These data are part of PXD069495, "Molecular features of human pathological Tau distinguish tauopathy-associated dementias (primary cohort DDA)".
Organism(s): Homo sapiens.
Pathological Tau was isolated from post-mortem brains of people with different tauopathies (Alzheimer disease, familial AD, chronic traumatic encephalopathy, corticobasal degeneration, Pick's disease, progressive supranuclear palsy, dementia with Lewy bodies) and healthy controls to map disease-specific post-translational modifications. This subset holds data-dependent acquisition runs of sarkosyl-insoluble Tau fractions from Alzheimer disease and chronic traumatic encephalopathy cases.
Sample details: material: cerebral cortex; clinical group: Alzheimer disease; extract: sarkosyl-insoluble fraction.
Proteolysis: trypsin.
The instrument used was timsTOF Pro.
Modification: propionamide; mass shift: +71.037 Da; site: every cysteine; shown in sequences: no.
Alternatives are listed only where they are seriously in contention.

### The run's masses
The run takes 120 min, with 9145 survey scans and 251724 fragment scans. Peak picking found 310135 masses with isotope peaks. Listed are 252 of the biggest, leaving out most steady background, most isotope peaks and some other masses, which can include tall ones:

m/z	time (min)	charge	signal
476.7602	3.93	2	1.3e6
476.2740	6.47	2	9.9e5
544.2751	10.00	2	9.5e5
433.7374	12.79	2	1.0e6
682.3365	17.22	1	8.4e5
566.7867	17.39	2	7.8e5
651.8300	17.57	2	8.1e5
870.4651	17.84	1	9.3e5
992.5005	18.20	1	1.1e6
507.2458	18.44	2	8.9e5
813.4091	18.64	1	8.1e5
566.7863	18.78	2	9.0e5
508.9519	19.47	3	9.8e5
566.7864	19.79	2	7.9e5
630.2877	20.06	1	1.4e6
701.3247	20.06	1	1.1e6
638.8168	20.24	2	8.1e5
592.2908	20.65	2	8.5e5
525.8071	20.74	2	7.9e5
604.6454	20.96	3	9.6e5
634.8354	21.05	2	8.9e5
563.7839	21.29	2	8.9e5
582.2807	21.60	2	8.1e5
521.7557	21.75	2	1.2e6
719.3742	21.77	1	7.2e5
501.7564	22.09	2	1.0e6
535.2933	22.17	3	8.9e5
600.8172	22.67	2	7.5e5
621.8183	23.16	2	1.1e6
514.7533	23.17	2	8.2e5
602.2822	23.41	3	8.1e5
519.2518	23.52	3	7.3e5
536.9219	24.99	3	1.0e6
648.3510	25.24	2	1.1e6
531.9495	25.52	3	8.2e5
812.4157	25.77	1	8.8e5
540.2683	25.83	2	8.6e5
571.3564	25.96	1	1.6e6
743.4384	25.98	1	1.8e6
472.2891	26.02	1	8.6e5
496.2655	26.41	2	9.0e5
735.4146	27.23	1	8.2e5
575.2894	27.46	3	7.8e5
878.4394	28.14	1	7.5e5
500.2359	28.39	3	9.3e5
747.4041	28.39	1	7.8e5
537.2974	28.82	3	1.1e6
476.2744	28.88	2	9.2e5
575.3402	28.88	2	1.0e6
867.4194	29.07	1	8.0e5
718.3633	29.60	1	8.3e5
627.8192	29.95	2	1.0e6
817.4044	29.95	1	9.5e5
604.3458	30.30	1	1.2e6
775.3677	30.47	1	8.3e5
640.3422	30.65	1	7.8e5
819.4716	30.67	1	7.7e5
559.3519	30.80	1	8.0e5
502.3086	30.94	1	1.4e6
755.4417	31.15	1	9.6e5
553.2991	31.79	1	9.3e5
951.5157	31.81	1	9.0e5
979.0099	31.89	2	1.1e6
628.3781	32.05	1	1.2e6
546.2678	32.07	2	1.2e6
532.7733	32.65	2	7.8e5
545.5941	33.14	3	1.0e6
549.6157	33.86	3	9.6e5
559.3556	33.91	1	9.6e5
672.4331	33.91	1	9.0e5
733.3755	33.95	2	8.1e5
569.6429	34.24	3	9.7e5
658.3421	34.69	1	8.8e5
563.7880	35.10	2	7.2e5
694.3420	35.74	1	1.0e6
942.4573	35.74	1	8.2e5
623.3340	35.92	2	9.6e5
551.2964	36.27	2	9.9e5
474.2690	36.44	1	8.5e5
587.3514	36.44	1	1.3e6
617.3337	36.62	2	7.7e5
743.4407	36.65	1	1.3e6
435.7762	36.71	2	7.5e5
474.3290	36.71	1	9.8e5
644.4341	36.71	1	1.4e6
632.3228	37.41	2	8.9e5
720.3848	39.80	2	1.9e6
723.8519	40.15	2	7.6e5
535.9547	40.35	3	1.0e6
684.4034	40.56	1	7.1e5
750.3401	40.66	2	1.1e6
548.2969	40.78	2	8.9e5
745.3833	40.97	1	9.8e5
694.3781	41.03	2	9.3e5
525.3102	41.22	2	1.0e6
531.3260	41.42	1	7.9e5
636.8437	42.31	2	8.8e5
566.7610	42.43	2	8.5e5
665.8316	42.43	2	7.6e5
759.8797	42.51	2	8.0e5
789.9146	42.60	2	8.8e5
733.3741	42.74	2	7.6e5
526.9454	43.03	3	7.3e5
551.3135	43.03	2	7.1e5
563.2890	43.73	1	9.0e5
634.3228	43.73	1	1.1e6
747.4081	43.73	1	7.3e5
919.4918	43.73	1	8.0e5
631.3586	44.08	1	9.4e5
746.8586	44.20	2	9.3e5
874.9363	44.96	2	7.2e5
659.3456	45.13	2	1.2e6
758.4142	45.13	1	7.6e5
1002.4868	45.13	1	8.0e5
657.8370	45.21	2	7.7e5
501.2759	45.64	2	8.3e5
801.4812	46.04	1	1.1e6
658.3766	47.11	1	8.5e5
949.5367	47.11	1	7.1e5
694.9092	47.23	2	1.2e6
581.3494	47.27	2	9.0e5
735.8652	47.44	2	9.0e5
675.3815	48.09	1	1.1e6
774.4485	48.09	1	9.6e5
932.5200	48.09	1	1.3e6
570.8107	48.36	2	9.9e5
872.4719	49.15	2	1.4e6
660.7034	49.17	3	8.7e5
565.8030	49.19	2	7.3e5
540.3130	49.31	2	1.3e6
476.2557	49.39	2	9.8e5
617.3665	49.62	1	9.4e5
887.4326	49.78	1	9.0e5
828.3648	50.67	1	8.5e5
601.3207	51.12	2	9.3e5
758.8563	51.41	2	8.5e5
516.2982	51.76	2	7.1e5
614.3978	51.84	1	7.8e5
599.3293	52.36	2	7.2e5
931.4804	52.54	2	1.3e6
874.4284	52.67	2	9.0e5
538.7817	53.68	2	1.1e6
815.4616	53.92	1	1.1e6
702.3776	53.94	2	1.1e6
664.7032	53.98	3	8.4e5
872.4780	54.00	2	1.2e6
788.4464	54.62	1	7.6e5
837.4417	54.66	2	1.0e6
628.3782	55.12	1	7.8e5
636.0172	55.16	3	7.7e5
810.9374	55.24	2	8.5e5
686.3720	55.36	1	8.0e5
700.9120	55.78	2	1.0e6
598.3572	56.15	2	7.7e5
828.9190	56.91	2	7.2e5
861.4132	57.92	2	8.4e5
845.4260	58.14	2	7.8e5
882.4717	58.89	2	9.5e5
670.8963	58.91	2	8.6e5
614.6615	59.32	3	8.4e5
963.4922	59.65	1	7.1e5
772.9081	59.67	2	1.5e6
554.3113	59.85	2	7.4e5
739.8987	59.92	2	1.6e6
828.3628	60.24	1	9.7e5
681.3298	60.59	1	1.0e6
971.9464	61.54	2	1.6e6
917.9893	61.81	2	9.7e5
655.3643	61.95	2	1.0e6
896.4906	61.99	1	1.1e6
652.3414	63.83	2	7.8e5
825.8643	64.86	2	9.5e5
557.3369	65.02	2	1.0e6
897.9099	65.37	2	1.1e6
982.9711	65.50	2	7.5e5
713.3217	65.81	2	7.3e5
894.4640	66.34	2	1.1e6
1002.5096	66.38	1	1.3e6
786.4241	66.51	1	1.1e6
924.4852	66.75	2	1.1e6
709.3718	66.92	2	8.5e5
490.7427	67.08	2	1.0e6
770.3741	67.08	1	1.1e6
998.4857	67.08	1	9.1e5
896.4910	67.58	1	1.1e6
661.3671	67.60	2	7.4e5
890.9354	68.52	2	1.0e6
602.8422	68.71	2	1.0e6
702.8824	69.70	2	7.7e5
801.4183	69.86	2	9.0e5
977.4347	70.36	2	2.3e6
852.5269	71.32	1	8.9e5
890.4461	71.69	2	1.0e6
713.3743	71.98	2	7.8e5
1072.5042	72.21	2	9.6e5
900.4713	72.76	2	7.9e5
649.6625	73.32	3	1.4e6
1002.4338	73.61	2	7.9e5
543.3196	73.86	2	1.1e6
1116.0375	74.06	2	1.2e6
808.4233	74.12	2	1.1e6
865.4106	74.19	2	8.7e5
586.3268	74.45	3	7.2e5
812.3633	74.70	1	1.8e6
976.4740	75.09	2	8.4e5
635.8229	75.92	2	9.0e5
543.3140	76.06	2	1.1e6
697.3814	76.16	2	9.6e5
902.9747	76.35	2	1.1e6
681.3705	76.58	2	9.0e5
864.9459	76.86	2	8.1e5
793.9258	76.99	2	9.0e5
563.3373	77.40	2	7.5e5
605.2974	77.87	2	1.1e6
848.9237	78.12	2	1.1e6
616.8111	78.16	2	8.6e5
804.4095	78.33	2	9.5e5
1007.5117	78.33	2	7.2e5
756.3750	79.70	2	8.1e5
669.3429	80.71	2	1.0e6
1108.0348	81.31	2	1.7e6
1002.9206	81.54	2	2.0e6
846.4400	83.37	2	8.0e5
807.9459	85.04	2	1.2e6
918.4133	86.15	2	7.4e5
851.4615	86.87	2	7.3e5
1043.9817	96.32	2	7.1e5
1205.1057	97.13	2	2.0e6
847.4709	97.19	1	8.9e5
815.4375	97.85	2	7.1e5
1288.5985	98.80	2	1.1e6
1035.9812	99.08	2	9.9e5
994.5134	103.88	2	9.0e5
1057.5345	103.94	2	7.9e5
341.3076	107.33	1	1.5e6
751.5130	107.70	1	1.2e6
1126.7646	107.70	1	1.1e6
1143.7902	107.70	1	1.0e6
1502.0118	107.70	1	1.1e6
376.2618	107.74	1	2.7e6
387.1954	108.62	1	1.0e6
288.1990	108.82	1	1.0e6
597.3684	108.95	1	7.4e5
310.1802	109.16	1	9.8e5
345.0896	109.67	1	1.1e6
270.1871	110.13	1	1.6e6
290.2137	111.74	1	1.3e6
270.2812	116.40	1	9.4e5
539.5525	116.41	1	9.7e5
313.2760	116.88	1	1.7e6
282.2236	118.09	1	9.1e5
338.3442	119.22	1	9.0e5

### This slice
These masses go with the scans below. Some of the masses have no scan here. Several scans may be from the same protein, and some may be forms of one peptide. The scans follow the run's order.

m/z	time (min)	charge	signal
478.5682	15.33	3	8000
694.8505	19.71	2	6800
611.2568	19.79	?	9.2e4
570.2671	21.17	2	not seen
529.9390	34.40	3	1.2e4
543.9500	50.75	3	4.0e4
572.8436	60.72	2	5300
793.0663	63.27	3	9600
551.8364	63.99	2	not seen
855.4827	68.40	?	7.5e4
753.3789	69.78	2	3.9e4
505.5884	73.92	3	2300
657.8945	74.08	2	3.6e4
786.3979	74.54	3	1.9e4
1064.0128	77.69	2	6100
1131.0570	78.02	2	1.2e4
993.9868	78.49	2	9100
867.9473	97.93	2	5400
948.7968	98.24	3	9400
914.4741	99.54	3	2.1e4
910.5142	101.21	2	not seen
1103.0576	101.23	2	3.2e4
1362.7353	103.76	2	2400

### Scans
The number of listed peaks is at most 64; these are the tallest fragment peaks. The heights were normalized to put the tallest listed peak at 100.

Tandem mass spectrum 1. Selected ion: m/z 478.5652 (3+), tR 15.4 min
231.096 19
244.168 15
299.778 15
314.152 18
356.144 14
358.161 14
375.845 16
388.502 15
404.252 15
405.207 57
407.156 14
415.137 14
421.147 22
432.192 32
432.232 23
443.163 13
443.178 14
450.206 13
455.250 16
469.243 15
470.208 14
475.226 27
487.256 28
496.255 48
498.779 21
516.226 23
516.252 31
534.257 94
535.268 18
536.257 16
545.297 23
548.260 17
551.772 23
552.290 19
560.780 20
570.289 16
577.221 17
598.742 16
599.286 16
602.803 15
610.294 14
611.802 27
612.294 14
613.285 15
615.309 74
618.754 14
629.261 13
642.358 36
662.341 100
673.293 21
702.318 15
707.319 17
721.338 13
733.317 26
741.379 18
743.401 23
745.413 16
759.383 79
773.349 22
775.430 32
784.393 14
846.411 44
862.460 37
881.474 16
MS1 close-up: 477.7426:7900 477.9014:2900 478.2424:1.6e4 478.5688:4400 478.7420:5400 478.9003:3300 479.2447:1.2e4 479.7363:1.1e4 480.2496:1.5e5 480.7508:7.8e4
Peak identities: -
Top candidate: not identified

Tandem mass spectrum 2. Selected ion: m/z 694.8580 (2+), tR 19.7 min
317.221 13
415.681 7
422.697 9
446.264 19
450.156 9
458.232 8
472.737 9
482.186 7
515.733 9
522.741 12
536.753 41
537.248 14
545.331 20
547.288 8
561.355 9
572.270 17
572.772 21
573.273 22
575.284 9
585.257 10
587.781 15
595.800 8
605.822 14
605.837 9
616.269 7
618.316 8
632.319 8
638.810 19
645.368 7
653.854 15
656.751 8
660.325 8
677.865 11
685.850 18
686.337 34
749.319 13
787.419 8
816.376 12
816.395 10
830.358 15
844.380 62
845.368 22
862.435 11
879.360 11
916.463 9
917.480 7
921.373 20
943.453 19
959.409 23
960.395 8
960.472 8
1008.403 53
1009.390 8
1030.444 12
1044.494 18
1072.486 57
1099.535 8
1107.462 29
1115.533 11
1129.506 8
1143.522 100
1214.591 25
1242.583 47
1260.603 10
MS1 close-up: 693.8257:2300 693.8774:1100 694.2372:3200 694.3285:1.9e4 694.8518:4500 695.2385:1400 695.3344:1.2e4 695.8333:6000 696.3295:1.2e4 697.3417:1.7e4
Peak identities:
| m/z | ion |
|---|---|
| 317.221 | y3 +AVK |
| 446.264 | y4 +E |
| 545.331 | y5 +V |
| 844.380 | b7 |
| 422.697 | b7^2+ |
| 943.453 | b8 +V |
| 1072.486 | b9 +E |
| 536.753 | b9^2+ |
| 1143.522 | b10 +A |
| 572.270 | b10^2+ |
| 1242.583 | b11 +V |
| 1044.494 | a9 |
| 1115.533 | a10 |
| 685.850 | parent-18^2+ |
| 686.337 | parent-17^2+ |
| 572.772 | b10^2+ isotope |
| 573.273 | b10^2+ 2nd isotope |
Top candidate: ISENRDEVEAVK
Estimated confidence: 65%

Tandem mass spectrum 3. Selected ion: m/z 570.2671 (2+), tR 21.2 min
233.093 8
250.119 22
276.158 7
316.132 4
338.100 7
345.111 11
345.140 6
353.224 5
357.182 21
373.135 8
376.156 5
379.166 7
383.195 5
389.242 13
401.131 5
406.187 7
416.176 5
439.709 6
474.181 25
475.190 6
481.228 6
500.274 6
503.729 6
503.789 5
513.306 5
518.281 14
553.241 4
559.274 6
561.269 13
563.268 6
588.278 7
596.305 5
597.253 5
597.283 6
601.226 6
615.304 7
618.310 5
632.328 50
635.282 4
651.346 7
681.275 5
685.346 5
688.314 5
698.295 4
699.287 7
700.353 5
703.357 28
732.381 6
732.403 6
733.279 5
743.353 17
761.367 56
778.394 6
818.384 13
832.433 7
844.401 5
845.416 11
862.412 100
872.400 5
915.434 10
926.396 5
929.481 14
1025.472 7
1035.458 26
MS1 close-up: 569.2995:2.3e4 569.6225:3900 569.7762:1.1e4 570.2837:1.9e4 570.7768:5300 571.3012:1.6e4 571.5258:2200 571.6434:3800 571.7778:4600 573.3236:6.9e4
Peak identities:
| m/z | ion |
|---|---|
| 276.158 | y2 +EK |
| 389.242 | y3 +L |
| 518.281 | y4 +E |
| 632.328 | y5 +N |
| 761.367 | y6 +E |
| 862.412 | y7 +T |
| 1025.472 | y8 +Y |
| 379.166 | b3 +NYT |
| 500.274 | y4-18 |
| 615.304 | y5-17 |
| 743.353 | y6-18 |
| 844.401 | y7-18 |
| 733.279 | b6-18 |
| 250.119 | a2 |
| 561.269 | parent-18^2+ |
| 345.140 | internal TEN |
| 373.135 | internal ENE |
| 474.181 | internal TENE |
Top candidate: NYTENELEK
Estimated confidence: 99%

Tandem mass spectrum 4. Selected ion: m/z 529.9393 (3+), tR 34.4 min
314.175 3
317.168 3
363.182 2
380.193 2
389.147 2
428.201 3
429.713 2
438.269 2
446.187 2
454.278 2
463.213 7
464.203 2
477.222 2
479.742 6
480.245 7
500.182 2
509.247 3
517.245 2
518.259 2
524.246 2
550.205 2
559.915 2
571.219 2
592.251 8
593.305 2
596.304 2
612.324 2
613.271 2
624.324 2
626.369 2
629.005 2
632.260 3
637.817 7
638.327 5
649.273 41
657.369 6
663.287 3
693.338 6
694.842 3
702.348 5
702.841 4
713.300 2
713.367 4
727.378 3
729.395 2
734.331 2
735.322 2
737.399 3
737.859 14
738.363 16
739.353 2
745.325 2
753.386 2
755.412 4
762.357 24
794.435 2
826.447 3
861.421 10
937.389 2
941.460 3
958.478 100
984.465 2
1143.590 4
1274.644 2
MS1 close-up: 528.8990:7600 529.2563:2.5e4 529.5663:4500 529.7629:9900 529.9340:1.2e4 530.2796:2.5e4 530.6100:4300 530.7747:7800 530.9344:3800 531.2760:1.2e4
Peak identities:
| m/z | ion |
|---|---|
| 463.213 | y3 +NCR |
| 592.251 | y4 +E |
| 649.273 | y5 +G |
| 762.357 | y6 +L |
| 861.421 | y7 +V |
| 958.478 | y8 +P |
| 479.742 | y8^2+ |
| 1143.590 | y10 +GK |
| 1274.644 | y11 +M |
| 637.817 | y11^2+ |
| 702.348 | y12^2+ +E |
| 737.859 | y13^2+ +A |
| 314.175 | b3 +IAE |
| 727.378 | b7 |
| 826.447 | b8 +V |
| 446.187 | y3-17 |
| 745.325 | y6-17 |
| 941.460 | y8-17 |
| 693.338 | y12-18^2+ |
| 612.324 | b6-18 |
| 389.147 | internal AEMG |
| 480.245 | y8^2+ isotope |
| 738.363 | y13^2+ isotope |
Top candidate: IAEMGKPVLGENCR
Estimated confidence: 99%

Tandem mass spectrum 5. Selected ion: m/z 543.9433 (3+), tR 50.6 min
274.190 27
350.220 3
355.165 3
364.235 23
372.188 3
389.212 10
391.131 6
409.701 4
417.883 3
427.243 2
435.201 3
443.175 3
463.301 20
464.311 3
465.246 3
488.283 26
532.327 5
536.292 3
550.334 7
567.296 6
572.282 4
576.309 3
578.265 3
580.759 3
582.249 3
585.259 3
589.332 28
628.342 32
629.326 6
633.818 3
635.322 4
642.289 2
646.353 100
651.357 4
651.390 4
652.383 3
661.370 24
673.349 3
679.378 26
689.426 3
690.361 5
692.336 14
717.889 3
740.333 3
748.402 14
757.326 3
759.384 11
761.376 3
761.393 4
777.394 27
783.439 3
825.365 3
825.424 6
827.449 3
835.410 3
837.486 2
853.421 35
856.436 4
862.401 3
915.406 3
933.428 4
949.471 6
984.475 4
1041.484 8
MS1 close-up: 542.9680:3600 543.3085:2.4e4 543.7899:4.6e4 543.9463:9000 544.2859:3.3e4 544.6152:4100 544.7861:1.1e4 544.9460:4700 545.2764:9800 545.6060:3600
Peak identities:
| m/z | ion |
|---|---|
| 274.190 | y2 +VR |
| 389.212 | y3 +D |
| 488.283 | y4 +V |
| 589.332 | y5 +T |
| 646.353 | y6 +G |
| 777.394 | y7 +M |
| 364.235 | b3 +LLH |
| 463.301 | b4 +V |
| 550.334 | b5 +S |
| 679.378 | b6 +E |
| 853.421 | b7 +C |
| 984.475 | b8 +M |
| 1041.484 | b9 +G |
| 372.188 | y3-17 |
| 628.342 | y6-18 |
| 629.326 | y6-17 |
| 759.384 | y7-18 |
| 933.428 | y8-18 |
| 532.327 | b5-18 |
| 661.370 | b6-18 |
| 835.410 | b7-18 |
| 825.424 | a7 |
| 350.220 | internal LHV |
| 391.131 | internal SEC |
Top candidate: LLHVSECMGTVDVR
Estimated confidence: 99%

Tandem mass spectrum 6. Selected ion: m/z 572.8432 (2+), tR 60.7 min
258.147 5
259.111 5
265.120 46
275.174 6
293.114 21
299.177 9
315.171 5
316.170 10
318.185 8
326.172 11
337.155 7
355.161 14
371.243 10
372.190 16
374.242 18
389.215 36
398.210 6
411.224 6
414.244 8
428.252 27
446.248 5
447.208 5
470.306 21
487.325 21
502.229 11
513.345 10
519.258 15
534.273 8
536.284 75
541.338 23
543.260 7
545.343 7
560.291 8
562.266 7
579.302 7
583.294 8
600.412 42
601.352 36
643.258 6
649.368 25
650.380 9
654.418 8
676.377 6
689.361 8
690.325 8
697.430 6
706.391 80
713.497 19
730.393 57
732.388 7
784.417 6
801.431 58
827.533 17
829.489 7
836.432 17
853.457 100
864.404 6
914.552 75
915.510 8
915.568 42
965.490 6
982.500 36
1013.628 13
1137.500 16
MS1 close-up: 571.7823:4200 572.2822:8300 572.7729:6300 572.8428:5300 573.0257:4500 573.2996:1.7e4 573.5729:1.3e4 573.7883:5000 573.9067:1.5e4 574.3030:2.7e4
Peak identities:
| m/z | ion |
|---|---|
| 374.242 | y3 +INK |
| 487.325 | y4 +L |
| 600.412 | y5 +L |
| 713.497 | y6 +I |
| 827.533 | y7 +N |
| 914.552 | y8 +S |
| 1013.628 | y9 +V |
| 470.306 | y4-17 |
Top candidate: MVSNILLINK
Estimated confidence: 99%

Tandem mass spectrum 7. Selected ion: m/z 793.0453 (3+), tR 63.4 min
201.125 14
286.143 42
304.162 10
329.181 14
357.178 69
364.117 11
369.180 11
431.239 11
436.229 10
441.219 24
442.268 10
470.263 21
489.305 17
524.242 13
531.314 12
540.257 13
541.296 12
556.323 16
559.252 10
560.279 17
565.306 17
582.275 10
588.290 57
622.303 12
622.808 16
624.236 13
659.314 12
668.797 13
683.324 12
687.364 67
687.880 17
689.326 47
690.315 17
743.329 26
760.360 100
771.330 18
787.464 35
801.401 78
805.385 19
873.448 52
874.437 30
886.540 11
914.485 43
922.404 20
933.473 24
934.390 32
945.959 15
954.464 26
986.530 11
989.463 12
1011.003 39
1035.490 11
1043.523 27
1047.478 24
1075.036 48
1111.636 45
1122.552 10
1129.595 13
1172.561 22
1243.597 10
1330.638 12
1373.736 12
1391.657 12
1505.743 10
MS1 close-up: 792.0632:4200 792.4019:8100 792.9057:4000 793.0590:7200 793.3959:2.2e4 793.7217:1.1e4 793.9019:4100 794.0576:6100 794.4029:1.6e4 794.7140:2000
Peak identities:
| m/z | ion |
|---|---|
| 304.162 | y2 +ER |
| 441.219 | y3 +H |
| 588.290 | y4 +F |
| 687.364 | y5 +V |
| 801.401 | y6 +N |
| 914.485 | y7 +L |
| 1043.523 | y8 +E |
| 1172.561 | y9 +E |
| 1243.597 | y10 +A |
| 622.303 | y10^2+ |
| 1330.638 | y11 +S |
| 201.125 | b2 +TV |
| 540.257 | b5 +MAH |
| 771.330 | b7 +GC |
| 934.390 | b8 +Y |
| 1047.478 | b9 +L |
| 524.242 | b9^2+ |
| 743.329 | a7 |
| 357.178 | internal ELN |
| 622.808 | y10^2+ isotope |
Top candidate: TVMAHGCYLSAEELNVFHER
Estimated confidence: 99%

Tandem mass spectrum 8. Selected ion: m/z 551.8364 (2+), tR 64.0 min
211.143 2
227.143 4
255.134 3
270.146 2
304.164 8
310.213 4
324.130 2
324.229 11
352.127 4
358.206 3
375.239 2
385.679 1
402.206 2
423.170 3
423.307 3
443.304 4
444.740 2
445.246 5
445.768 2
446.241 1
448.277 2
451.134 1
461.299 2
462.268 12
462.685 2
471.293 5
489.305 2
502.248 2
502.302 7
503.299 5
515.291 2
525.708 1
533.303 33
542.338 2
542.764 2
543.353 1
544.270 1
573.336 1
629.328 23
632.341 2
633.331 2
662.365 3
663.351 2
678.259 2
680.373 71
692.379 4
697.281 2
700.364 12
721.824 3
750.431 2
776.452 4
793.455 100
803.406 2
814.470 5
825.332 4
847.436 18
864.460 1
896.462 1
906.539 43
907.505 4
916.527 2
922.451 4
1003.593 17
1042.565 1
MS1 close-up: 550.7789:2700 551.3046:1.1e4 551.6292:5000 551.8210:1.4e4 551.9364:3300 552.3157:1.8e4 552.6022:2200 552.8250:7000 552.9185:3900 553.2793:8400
Peak identities:
| m/z | ion |
|---|---|
| 375.239 | y3 +TVR |
| 462.268 | y4 +S |
| 533.303 | y5 +A |
| 680.373 | y6 +F |
| 793.455 | y7 +L |
| 906.539 | y8 +I |
| 1003.593 | y9 +P |
| 502.302 | y9^2+ |
| 310.213 | b3 +VPI |
| 358.206 | y3-17 |
| 445.246 | y4-17 |
| 515.291 | y5-18 |
| 662.365 | y6-18 |
| 663.351 | y6-17 |
| 211.143 | internal PI |
| 324.229 | internal PIL |
| 471.293 | internal PILF |
| 542.338 | internal PILFA |
Top candidate: VPILFASTVR
Estimated confidence: 99%

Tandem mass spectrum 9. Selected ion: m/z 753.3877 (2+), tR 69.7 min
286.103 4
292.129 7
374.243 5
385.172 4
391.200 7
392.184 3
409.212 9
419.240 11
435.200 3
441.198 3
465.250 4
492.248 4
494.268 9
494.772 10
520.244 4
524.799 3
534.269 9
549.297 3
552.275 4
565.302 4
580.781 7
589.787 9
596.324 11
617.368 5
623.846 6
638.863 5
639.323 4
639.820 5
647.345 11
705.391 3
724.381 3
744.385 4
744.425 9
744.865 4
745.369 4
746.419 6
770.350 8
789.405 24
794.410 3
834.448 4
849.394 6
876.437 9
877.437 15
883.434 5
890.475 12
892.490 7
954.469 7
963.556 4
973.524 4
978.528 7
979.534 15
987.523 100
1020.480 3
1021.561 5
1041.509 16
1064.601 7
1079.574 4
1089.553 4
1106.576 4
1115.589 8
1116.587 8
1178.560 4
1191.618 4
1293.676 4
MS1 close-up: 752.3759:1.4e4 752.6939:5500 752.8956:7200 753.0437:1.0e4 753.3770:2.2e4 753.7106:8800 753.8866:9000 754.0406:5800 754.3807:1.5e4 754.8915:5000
Peak identities:
| m/z | ion |
|---|---|
| 435.200 | y3 +MER |
| 770.350 | y6 +AYT |
| 883.434 | y7 +L |
| 954.469 | y8 +A |
| 1041.509 | y9 +S |
| 1178.560 | y10 +H |
| 589.787 | y10^2+ |
| 639.323 | y11^2+ +V |
| 465.250 | b4 |
| 552.275 | b5 +S |
| 580.781 | y10-18^2+ |
| 534.269 | b5-18 |
| 744.865 | parent-17^2+ |
| 639.820 | y11^2+ isotope |
| 745.369 | parent-17^2+ isotope |
Top candidate: DIVHSALAYTMER
Estimated confidence: 90%
Probably co-isolated: EVYQPGSVLDFPR (2+), giving b3 392.184, y3 419.240, y6 746.419, y8 890.475, y9 987.523, y10 1115.589

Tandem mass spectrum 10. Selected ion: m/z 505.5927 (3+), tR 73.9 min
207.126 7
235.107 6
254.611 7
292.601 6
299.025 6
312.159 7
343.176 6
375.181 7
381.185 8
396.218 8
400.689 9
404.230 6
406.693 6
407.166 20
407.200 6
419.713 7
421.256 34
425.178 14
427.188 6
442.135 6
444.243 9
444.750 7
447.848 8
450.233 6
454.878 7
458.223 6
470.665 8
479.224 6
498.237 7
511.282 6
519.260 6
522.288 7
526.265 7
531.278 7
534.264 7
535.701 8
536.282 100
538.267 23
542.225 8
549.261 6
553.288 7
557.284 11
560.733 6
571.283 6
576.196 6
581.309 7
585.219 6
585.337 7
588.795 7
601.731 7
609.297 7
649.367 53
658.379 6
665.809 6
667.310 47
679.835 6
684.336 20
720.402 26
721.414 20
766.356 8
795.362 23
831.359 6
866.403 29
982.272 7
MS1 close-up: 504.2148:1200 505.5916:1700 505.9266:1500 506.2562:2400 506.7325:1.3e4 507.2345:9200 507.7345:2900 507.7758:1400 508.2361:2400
Peak identities:
| m/z | ion |
|---|---|
| 421.256 | y3 +FVR |
| 536.282 | y4 +D |
| 649.367 | y5 +L |
| 720.402 | y6 +A |
| 581.309 | y10^2+ |
| 425.178 | b4 |
| 538.267 | b5 +L |
| 667.310 | b6 +E |
| 795.362 | b7 +Q |
| 866.403 | b8 +A |
| 404.230 | y3-17 |
| 519.260 | y4-17 |
| 407.166 | b4-18 |
Top candidate: DTHALEQALDFVR
Estimated confidence: 99%

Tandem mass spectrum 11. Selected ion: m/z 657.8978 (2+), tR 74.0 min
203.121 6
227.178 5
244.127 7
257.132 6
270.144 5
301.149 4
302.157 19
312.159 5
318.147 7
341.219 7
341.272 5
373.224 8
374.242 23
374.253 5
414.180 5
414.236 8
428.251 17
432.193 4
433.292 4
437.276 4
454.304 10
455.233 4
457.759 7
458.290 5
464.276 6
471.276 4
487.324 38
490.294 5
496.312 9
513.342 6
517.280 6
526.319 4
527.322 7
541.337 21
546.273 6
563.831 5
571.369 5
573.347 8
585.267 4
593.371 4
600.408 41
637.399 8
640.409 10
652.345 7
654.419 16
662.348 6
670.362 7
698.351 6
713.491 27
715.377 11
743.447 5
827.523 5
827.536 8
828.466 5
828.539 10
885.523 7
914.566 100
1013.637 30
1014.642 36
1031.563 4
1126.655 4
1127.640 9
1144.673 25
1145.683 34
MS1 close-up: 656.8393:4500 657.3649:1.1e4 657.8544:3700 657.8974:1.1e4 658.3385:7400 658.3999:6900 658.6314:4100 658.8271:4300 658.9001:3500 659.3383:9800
Relative to scan 6, the neutral mass is about 170.11 Da heavier. Shared peaks include that scan's y3, y4, y5, y6, y7, y8 and y9.
Peak identities:
| m/z | ion |
|---|---|
| 374.242 | y3 +INK |
| 487.324 | y4 +L |
| 600.408 | y5 +L |
| 713.491 | y6 +I |
| 827.536 | y7 +N |
| 914.566 | y8 +S |
| 1013.637 | y9 +V |
| 1144.673 | y10 +M |
| 302.157 | b3 +AVM |
| 715.377 | b7 |
| 828.466 | b8 +L |
| 244.127 | y2-17 |
| 1126.655 | y10-18 |
| 1127.640 | y10-17 |
| 563.831 | y10-18^2+ |
| 585.267 | b6-17 |
| 698.351 | b7-17 |
| 301.149 | internal VSN |
| 318.147 | internal MVS |
| 341.219 | internal NIL |
| 414.236 | internal VSNI |
| 428.251 | internal SNIL |
| 432.193 | internal MVSN |
| 454.304 | internal NILL |
| 1014.642 | y9 isotope |
| 1145.683 | y10 isotope |
Top candidate: AVMVSNILLINK
Estimated confidence: 99%

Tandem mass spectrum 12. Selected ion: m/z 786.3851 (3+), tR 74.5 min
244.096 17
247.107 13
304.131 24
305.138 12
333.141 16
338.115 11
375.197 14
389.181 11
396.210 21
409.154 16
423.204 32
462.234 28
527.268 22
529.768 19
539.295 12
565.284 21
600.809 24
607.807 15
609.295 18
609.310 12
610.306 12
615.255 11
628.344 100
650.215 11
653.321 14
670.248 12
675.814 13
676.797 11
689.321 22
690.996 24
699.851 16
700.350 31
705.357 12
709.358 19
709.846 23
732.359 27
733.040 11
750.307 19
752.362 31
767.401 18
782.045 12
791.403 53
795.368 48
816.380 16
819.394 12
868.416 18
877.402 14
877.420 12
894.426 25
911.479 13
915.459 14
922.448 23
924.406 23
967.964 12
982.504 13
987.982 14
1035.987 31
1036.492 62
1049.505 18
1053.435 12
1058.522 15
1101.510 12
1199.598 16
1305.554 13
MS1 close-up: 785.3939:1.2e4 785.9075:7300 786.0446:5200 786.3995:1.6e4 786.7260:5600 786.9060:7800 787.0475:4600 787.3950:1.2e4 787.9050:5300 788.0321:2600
Peak identities:
| m/z | ion |
|---|---|
| 894.426 | y7 |
| 819.394 | y14^2+ |
| 791.403 | b7 |
| 732.359 | b13^2+ |
| 877.402 | y7-17 |
Top candidate: IM(+15.99)FVVNAVYAMAHALHNM(+15.99)HR
Estimated confidence: 35%
Not ruled out: HNGMWRLVGITSWGEGCARR 20%; IM(+15.99)FVVNAVYAM(+15.99)AHALHNMHR 10%

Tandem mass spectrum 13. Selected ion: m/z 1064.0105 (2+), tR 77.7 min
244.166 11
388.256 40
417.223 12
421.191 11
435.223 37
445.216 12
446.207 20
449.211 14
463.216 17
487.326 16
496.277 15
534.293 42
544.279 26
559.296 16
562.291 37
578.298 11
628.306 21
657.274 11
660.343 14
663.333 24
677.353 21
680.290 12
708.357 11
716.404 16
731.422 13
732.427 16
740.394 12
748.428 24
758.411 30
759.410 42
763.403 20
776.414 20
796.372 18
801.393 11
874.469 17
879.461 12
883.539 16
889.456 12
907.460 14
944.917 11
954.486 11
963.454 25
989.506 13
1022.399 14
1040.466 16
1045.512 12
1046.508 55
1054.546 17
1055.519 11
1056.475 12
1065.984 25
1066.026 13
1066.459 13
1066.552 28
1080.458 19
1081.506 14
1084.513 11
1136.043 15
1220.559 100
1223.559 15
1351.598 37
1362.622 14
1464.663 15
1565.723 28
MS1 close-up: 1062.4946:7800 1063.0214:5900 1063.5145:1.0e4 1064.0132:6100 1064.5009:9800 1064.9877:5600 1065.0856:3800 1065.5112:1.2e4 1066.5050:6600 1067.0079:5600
Peak identities:
| m/z | ion |
|---|---|
| 388.256 | y4 |
| 487.326 | y5 +V |
| 716.404 | y7 +ND |
| 874.469 | y9 +GT |
| 989.506 | y10 +D |
| 1046.508 | y11 +G |
| 1220.559 | y12 +C |
| 1351.598 | y13 +M |
| 1464.663 | y14 +L |
| 1565.723 | y15 +T |
| 463.216 | b4 |
| 562.291 | b5 +V |
| 663.333 | b6 +T |
| 776.414 | b7 +L |
| 907.460 | b8 +M |
| 1081.506 | b9 +C |
| 445.216 | b4-18 |
| 544.279 | b5-18 |
| 758.411 | b7-18 |
| 889.456 | b8-18 |
| 435.223 | a4 |
| 534.293 | a5 |
| 748.428 | a7 |
| 879.461 | a8 |
Top candidate: ELGYVTLMCGDGTNDVGALK
Estimated confidence: 99%

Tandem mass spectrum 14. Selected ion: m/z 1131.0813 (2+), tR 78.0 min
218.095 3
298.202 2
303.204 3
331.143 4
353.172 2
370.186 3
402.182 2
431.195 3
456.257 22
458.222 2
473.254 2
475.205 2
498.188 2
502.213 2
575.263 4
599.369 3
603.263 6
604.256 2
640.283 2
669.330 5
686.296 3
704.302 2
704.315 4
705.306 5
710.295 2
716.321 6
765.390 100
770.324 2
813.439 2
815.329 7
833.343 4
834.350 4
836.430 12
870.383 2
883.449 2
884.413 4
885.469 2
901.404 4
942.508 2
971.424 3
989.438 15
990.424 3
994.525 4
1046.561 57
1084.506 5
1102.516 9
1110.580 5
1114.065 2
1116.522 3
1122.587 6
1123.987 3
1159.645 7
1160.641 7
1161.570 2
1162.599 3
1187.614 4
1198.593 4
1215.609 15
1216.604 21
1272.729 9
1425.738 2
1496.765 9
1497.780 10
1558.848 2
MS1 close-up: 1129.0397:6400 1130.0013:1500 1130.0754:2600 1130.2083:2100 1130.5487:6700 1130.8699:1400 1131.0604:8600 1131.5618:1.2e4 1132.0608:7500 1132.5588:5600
Peak identities:
| m/z | ion |
|---|---|
| 456.257 | y4 |
| 765.390 | y7 +PPD |
| 836.430 | y8 +A |
| 1046.561 | y10 +PL |
| 1159.645 | y11 +L |
| 1272.729 | y12 +L |
| 994.525 | y21^2+ |
| 331.143 | b3 +CVG |
| 475.205 | b5 +SG |
| 603.263 | b7 +GA |
| 704.302 | b8 +T |
| 833.343 | b9 +E |
| 989.438 | b11 +GV |
| 1102.516 | b12 +L |
| 1215.609 | b13 +L |
| 1425.738 | b15 +PL |
| 1496.765 | b16 +A |
| 885.469 | y18-17^2+ |
| 686.296 | b8-18 |
| 815.329 | b9-18 |
| 971.424 | b11-18 |
| 1084.506 | b12-18 |
| 575.263 | a7 |
| 1187.614 | a13 |
| 1122.587 | parent-17^2+ |
| 834.350 | b9 isotope |
| 1160.641 | y11 isotope |
| 1216.604 | b13 isotope |
| 1497.780 | b16 isotope |
Top candidate: CVGSGGATEGVLLPLAPPDPSPR
Estimated confidence: 99%

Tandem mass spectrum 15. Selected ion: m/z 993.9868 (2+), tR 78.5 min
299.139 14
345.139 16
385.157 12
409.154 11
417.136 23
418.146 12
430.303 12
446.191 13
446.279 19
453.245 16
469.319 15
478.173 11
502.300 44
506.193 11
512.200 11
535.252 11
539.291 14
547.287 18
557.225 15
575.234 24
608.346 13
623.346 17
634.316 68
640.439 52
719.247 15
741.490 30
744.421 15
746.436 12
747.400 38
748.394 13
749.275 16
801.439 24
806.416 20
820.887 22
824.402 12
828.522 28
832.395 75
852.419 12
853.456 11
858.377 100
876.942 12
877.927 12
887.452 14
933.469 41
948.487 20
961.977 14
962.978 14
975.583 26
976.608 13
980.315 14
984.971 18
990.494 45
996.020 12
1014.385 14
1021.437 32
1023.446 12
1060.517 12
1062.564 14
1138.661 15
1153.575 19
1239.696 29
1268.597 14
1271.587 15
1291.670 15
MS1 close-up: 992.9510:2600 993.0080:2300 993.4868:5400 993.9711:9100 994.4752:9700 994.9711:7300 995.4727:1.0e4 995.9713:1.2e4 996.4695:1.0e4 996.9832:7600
Peak identities:
| m/z | ion |
|---|---|
| 502.300 | y5 |
| 744.421 | y7 +EL |
| 801.439 | y8 +G |
| 948.487 | y9 +M(+15.99) |
| 1291.670 | y12 +ETL |
| 876.942 | y16^2+ |
| 984.971 | parent-18^2+ |
Top candidate: FSLSCSETLM(+15.99)GELGNIAK
Estimated confidence: 90%

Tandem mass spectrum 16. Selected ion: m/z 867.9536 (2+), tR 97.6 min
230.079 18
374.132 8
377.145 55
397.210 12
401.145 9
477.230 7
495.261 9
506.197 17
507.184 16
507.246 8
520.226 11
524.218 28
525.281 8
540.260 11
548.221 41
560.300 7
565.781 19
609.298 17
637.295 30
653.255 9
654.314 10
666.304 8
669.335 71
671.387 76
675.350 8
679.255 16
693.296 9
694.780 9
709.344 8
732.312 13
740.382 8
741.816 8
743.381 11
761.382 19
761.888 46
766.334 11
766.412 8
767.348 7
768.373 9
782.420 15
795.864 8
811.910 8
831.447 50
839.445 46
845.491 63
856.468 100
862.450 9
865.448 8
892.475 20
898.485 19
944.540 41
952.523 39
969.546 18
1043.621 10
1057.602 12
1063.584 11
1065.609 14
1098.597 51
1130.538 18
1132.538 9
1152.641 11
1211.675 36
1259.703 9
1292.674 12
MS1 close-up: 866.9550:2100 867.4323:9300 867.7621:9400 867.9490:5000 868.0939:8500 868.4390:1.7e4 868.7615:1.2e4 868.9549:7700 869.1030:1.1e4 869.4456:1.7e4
Peak identities:
| m/z | ion |
|---|---|
| 671.387 | y5 |
| 856.468 | y7 +GQ |
| 969.546 | y8 +L |
| 1098.597 | y9 +E |
| 1211.675 | y10 +I |
| 230.079 | b2 +DN |
| 377.145 | b3 +F |
| 524.218 | b4 +F |
| 637.295 | b5 +I |
| 766.334 | b6 +E |
| 782.420 | y6-17 |
| 839.445 | y7-17 |
| 952.523 | y8-17 |
| 506.197 | b4-18 |
| 507.184 | b4-17 |
| 609.298 | a5 |
| 525.281 | internal PQWL |
Top candidate: DNFFIELGQPQWLK
Estimated confidence: 99%

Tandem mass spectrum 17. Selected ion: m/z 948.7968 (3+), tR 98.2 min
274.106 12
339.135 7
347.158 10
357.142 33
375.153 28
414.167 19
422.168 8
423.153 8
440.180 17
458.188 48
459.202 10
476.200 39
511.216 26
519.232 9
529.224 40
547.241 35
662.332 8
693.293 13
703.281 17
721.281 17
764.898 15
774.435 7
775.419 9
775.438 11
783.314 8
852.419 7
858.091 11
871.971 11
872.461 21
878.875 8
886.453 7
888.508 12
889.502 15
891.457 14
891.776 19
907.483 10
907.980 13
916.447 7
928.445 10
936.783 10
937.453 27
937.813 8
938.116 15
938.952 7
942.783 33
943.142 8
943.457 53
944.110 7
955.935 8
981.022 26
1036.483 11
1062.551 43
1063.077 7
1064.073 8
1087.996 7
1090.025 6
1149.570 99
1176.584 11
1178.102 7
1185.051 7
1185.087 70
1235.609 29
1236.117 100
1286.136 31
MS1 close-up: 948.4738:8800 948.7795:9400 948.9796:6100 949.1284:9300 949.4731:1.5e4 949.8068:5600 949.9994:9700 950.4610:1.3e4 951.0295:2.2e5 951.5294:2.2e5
Peak identities:
| m/z | ion |
|---|---|
| 662.332 | y6 |
| 775.419 | y7 +L |
| 888.508 | y8 +L |
| 764.898 | y14^2+ |
| 871.971 | y16^2+ +TI |
| 907.483 | y17^2+ +A |
| 981.022 | y18^2+ +F |
| 1062.551 | y19^2+ +Y |
| 1149.570 | y20^2+ +C |
| 1185.087 | y21^2+ +A |
| 1235.609 | y22^2+ +T |
| 1286.136 | y23^2+ +T |
| 274.106 | b3 +N(+0.98)GT |
| 375.153 | b4 +T |
| 476.200 | b5 +T |
| 547.241 | b6 +A |
| 721.281 | b7 +C |
| 878.875 | b16^2+ |
| 1185.051 | b22^2+ |
| 1176.584 | y21-17^2+ |
| 357.142 | b4-18 |
| 458.188 | b5-18 |
| 529.224 | b6-18 |
| 703.281 | b7-18 |
| 347.158 | a4 |
| 693.293 | a7 |
| 942.783 | parent-18^3+ |
| 907.980 | y17^2+ isotope |
Top candidate: N(+0.98)GTTTACYFATIHTDSSLLLADITDK
Estimated confidence: 98%

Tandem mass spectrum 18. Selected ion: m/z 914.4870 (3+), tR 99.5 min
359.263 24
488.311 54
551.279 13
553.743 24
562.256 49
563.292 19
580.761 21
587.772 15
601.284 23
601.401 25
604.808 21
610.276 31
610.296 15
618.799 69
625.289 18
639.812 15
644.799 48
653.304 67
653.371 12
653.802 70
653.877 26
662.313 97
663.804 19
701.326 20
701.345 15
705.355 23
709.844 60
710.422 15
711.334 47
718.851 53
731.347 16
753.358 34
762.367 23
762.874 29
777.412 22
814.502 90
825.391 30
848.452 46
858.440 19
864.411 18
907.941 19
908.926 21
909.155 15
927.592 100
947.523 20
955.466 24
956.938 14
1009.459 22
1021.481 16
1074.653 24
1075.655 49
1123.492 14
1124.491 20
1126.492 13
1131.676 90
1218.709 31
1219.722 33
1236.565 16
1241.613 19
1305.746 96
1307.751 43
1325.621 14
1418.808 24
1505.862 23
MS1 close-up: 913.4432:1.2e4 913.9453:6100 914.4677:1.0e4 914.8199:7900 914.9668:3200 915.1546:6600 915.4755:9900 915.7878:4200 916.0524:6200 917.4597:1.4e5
Peak identities:
| m/z | ion |
|---|---|
| 359.263 | y3 +VLK |
| 488.311 | y4 +E |
| 601.401 | y5 +L |
| 814.502 | y7 +NV |
| 927.592 | y8 +L |
| 1074.653 | y9 +F |
| 1131.676 | y10 +G |
| 1218.709 | y11 +S |
| 1305.746 | y12 +S |
| 653.371 | y12^2+ |
| 1418.808 | y13 +L |
| 1505.862 | y14 +S |
| 711.334 | b7 |
| 1009.459 | b10 +PNS |
| 1123.492 | b11 +N |
| 562.256 | b11^2+ |
| 1236.565 | b12 +L |
| 618.799 | b12^2+ |
| 662.313 | b13^2+ +S |
| 718.851 | b14^2+ +L |
| 762.367 | b15^2+ +S |
| 907.941 | b18^2+ +SGF |
| 1021.481 | b20^2+ +LN |
| 1241.613 | b24^2+ |
| 553.743 | b11-17^2+ |
| 610.276 | b12-17^2+ |
| 653.304 | b13-18^2+ |
| 653.802 | b13-17^2+ |
| 709.844 | b14-18^2+ |
| 753.358 | b15-18^2+ |
| 825.391 | b17-18^2+ |
| 955.466 | b19-18^2+ |
| 762.874 | b15^2+ isotope |
| 1124.491 | b11 isotope |
| 1219.722 | y11 isotope |
Top candidate: GASIAHCPNSNLSLSSGFLNVLEVLK
Estimated confidence: 99%

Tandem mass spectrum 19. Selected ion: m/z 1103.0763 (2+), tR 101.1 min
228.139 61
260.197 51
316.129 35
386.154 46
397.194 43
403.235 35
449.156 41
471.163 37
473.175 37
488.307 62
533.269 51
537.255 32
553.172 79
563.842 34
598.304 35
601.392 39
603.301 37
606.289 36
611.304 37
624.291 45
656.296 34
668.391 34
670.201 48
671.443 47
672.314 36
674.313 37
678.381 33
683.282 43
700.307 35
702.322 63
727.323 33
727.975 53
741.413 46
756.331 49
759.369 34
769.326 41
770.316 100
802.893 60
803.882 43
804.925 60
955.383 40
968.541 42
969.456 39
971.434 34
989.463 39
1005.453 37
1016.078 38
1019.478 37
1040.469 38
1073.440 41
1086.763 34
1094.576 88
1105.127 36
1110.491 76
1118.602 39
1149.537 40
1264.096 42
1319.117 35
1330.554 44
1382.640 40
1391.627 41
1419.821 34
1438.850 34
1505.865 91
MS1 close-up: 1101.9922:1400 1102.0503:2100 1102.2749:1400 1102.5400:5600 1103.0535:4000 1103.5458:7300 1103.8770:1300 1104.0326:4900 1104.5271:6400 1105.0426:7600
Relative to scan 18, this peptide measures about 536.30 Da lighter. Recurring here: scan 18's y4, y5 and y14.
Peak identities:
| m/z | ion |
|---|---|
| 260.197 | y2 +LK |
| 488.307 | y4 +EV |
| 601.392 | y5 +L |
| 1505.865 | y14 |
| 1016.078 | y19^2+ |
| 386.154 | b3 +CPN |
| 473.175 | b4 +S |
| 700.307 | b6 +NL |
| 683.282 | b6-17 |
| 769.326 | b7-18 |
| 770.316 | b7-17 |
| 969.456 | b9-18 |
| 672.314 | a6 |
| 1094.576 | parent-17^2+ |
Top candidate: CPNSNLSLSSGFLNVLEVLK
Estimated confidence: 75%

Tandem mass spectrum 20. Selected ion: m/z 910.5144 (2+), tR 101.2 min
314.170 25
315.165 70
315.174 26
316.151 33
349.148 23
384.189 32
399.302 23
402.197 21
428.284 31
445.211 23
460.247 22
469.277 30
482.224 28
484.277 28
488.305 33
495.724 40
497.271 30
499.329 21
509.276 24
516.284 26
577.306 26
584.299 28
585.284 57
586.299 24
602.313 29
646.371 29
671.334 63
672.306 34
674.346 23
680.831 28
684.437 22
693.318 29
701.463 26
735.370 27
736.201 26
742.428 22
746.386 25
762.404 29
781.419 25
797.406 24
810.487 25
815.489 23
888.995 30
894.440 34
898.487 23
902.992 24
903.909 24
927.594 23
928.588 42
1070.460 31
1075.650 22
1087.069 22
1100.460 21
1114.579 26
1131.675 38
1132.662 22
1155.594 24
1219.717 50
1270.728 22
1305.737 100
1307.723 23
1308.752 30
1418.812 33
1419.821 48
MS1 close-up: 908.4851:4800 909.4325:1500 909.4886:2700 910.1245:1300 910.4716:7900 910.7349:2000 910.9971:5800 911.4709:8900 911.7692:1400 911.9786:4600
Against scan 18, the neutral mass is about 921.42 Da lighter. The peaks in common include scan 18's y4, y8, y10, y12 and y13.
Peak identities:
| m/z | ion |
|---|---|
| 488.305 | y4 |
| 927.594 | y8 |
| 1131.675 | y10 +GF |
| 1305.737 | y12 +SS |
| 1418.812 | y13 +L |
| 315.165 | b3 +SNL |
| 402.197 | b4 +S |
| 602.313 | b6 +LS |
| 384.189 | b4-18 |
| 497.271 | b5-18 |
| 584.299 | b6-18 |
| 585.284 | b6-17 |
| 671.334 | b7-18 |
| 1419.821 | y13 isotope |
Top candidate: SNLSLSSGFLNVLEVLK
Estimated confidence: 90%

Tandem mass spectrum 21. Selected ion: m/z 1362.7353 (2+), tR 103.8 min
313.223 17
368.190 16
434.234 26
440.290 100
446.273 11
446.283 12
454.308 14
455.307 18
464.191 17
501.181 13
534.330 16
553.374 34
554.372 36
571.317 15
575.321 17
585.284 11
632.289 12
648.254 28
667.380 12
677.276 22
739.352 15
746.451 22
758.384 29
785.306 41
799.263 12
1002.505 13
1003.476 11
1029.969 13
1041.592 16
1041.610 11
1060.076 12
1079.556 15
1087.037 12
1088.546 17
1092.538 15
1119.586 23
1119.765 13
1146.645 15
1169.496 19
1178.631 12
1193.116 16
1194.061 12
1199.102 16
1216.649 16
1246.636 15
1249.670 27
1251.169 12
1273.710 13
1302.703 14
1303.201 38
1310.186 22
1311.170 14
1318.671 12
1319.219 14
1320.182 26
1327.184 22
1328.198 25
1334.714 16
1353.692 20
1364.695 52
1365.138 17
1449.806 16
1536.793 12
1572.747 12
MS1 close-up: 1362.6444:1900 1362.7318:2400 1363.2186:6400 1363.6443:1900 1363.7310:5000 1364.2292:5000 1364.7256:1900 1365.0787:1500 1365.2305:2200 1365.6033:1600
Peak identities:
| m/z | ion |
|---|---|
| 446.273 | y3 +WLK |
| 575.321 | y4 +E |
| 440.290 | b4 |
| 553.374 | b5 +I |
| 1041.592 | b9 |
| 313.223 | a3 |
Top candidate: NILVIPDLYLNAGGVTVSYFEWLK
Estimated confidence: 60%
Not ruled out: HALHCTILASAGQQRSRMLATLFK 10%
Another sequence also explains some of the peaks.

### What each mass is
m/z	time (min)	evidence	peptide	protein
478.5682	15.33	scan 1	unknown	-
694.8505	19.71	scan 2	ISENRDEVEAVK (uncertain)	GDA, if the peptide is right
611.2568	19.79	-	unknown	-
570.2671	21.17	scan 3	NYTENELEK	GLUD2
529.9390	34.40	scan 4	IAEMGKPVLGENCR	SLC8A2
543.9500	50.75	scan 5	LLHVSECMGTVDVR	SLC8A2
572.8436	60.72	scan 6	MVSNILLINK	GDA
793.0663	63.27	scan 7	TVMAHGCYLSAEELNVFHER	GDA
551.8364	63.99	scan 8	VPILFASTVR	SLC27A4
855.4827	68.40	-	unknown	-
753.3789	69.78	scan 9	DIVHSALAYTMER	GLUD2
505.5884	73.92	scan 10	DTHALEQALDFVR	GRM2
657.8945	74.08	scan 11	AVMVSNILLINK	GDA
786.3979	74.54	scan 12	IM(+15.99)FVVNAVYAMAHALHNM(+15.99)HR (only a guess)	GRM2, if the peptide is right
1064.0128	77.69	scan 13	ELGYVTLMCGDGTNDVGALK	ATP13A1
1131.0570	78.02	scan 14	CVGSGGATEGVLLPLAPPDPSPR	ICAM5
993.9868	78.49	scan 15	FSLSCSETLM(+15.99)GELGNIAK	GDA
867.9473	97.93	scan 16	DNFFIELGQPQWLK	SLC8A2
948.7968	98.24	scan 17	N(+0.98)GTTTACYFATIHTDSSLLLADITDK	GDA
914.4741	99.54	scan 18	GASIAHCPNSNLSLSSGFLNVLEVLK	GDA
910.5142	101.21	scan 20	SNLSLSSGFLNVLEVLK	GDA
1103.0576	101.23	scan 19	CPNSNLSLSSGFLNVLEVLK (uncertain)	GDA, if the peptide is right
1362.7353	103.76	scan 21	NILVIPDLYLNAGGVTVSYFEWLK (uncertain)	GLUD2, if the peptide is right

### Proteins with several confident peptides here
- Scans 3 and 9: 2 peptides of Glutamate dehydrogenase 2, mitochondrial (GLUD2, P49448). These scans cover residues 192-200 and 504-516 of its 558 residues. Scan 21 may belong here too.
- Scans 4, 5 and 16: 3 peptides of Sodium/calcium exchanger 2 (SLC8A2, Q9UPR5). These scans cover residues 531-544, 605-618 and 645-658 of its 921 residues.
- Scans 6, 7, 11, 15, 17, 18 and 20: 7 peptides of Guanine deaminase (GDA, Q9Y2T3). These scans cover residues 134-159, 214-231, 275-320 and 346-357 of its 454 residues. Scans 2 and 19 may belong here too.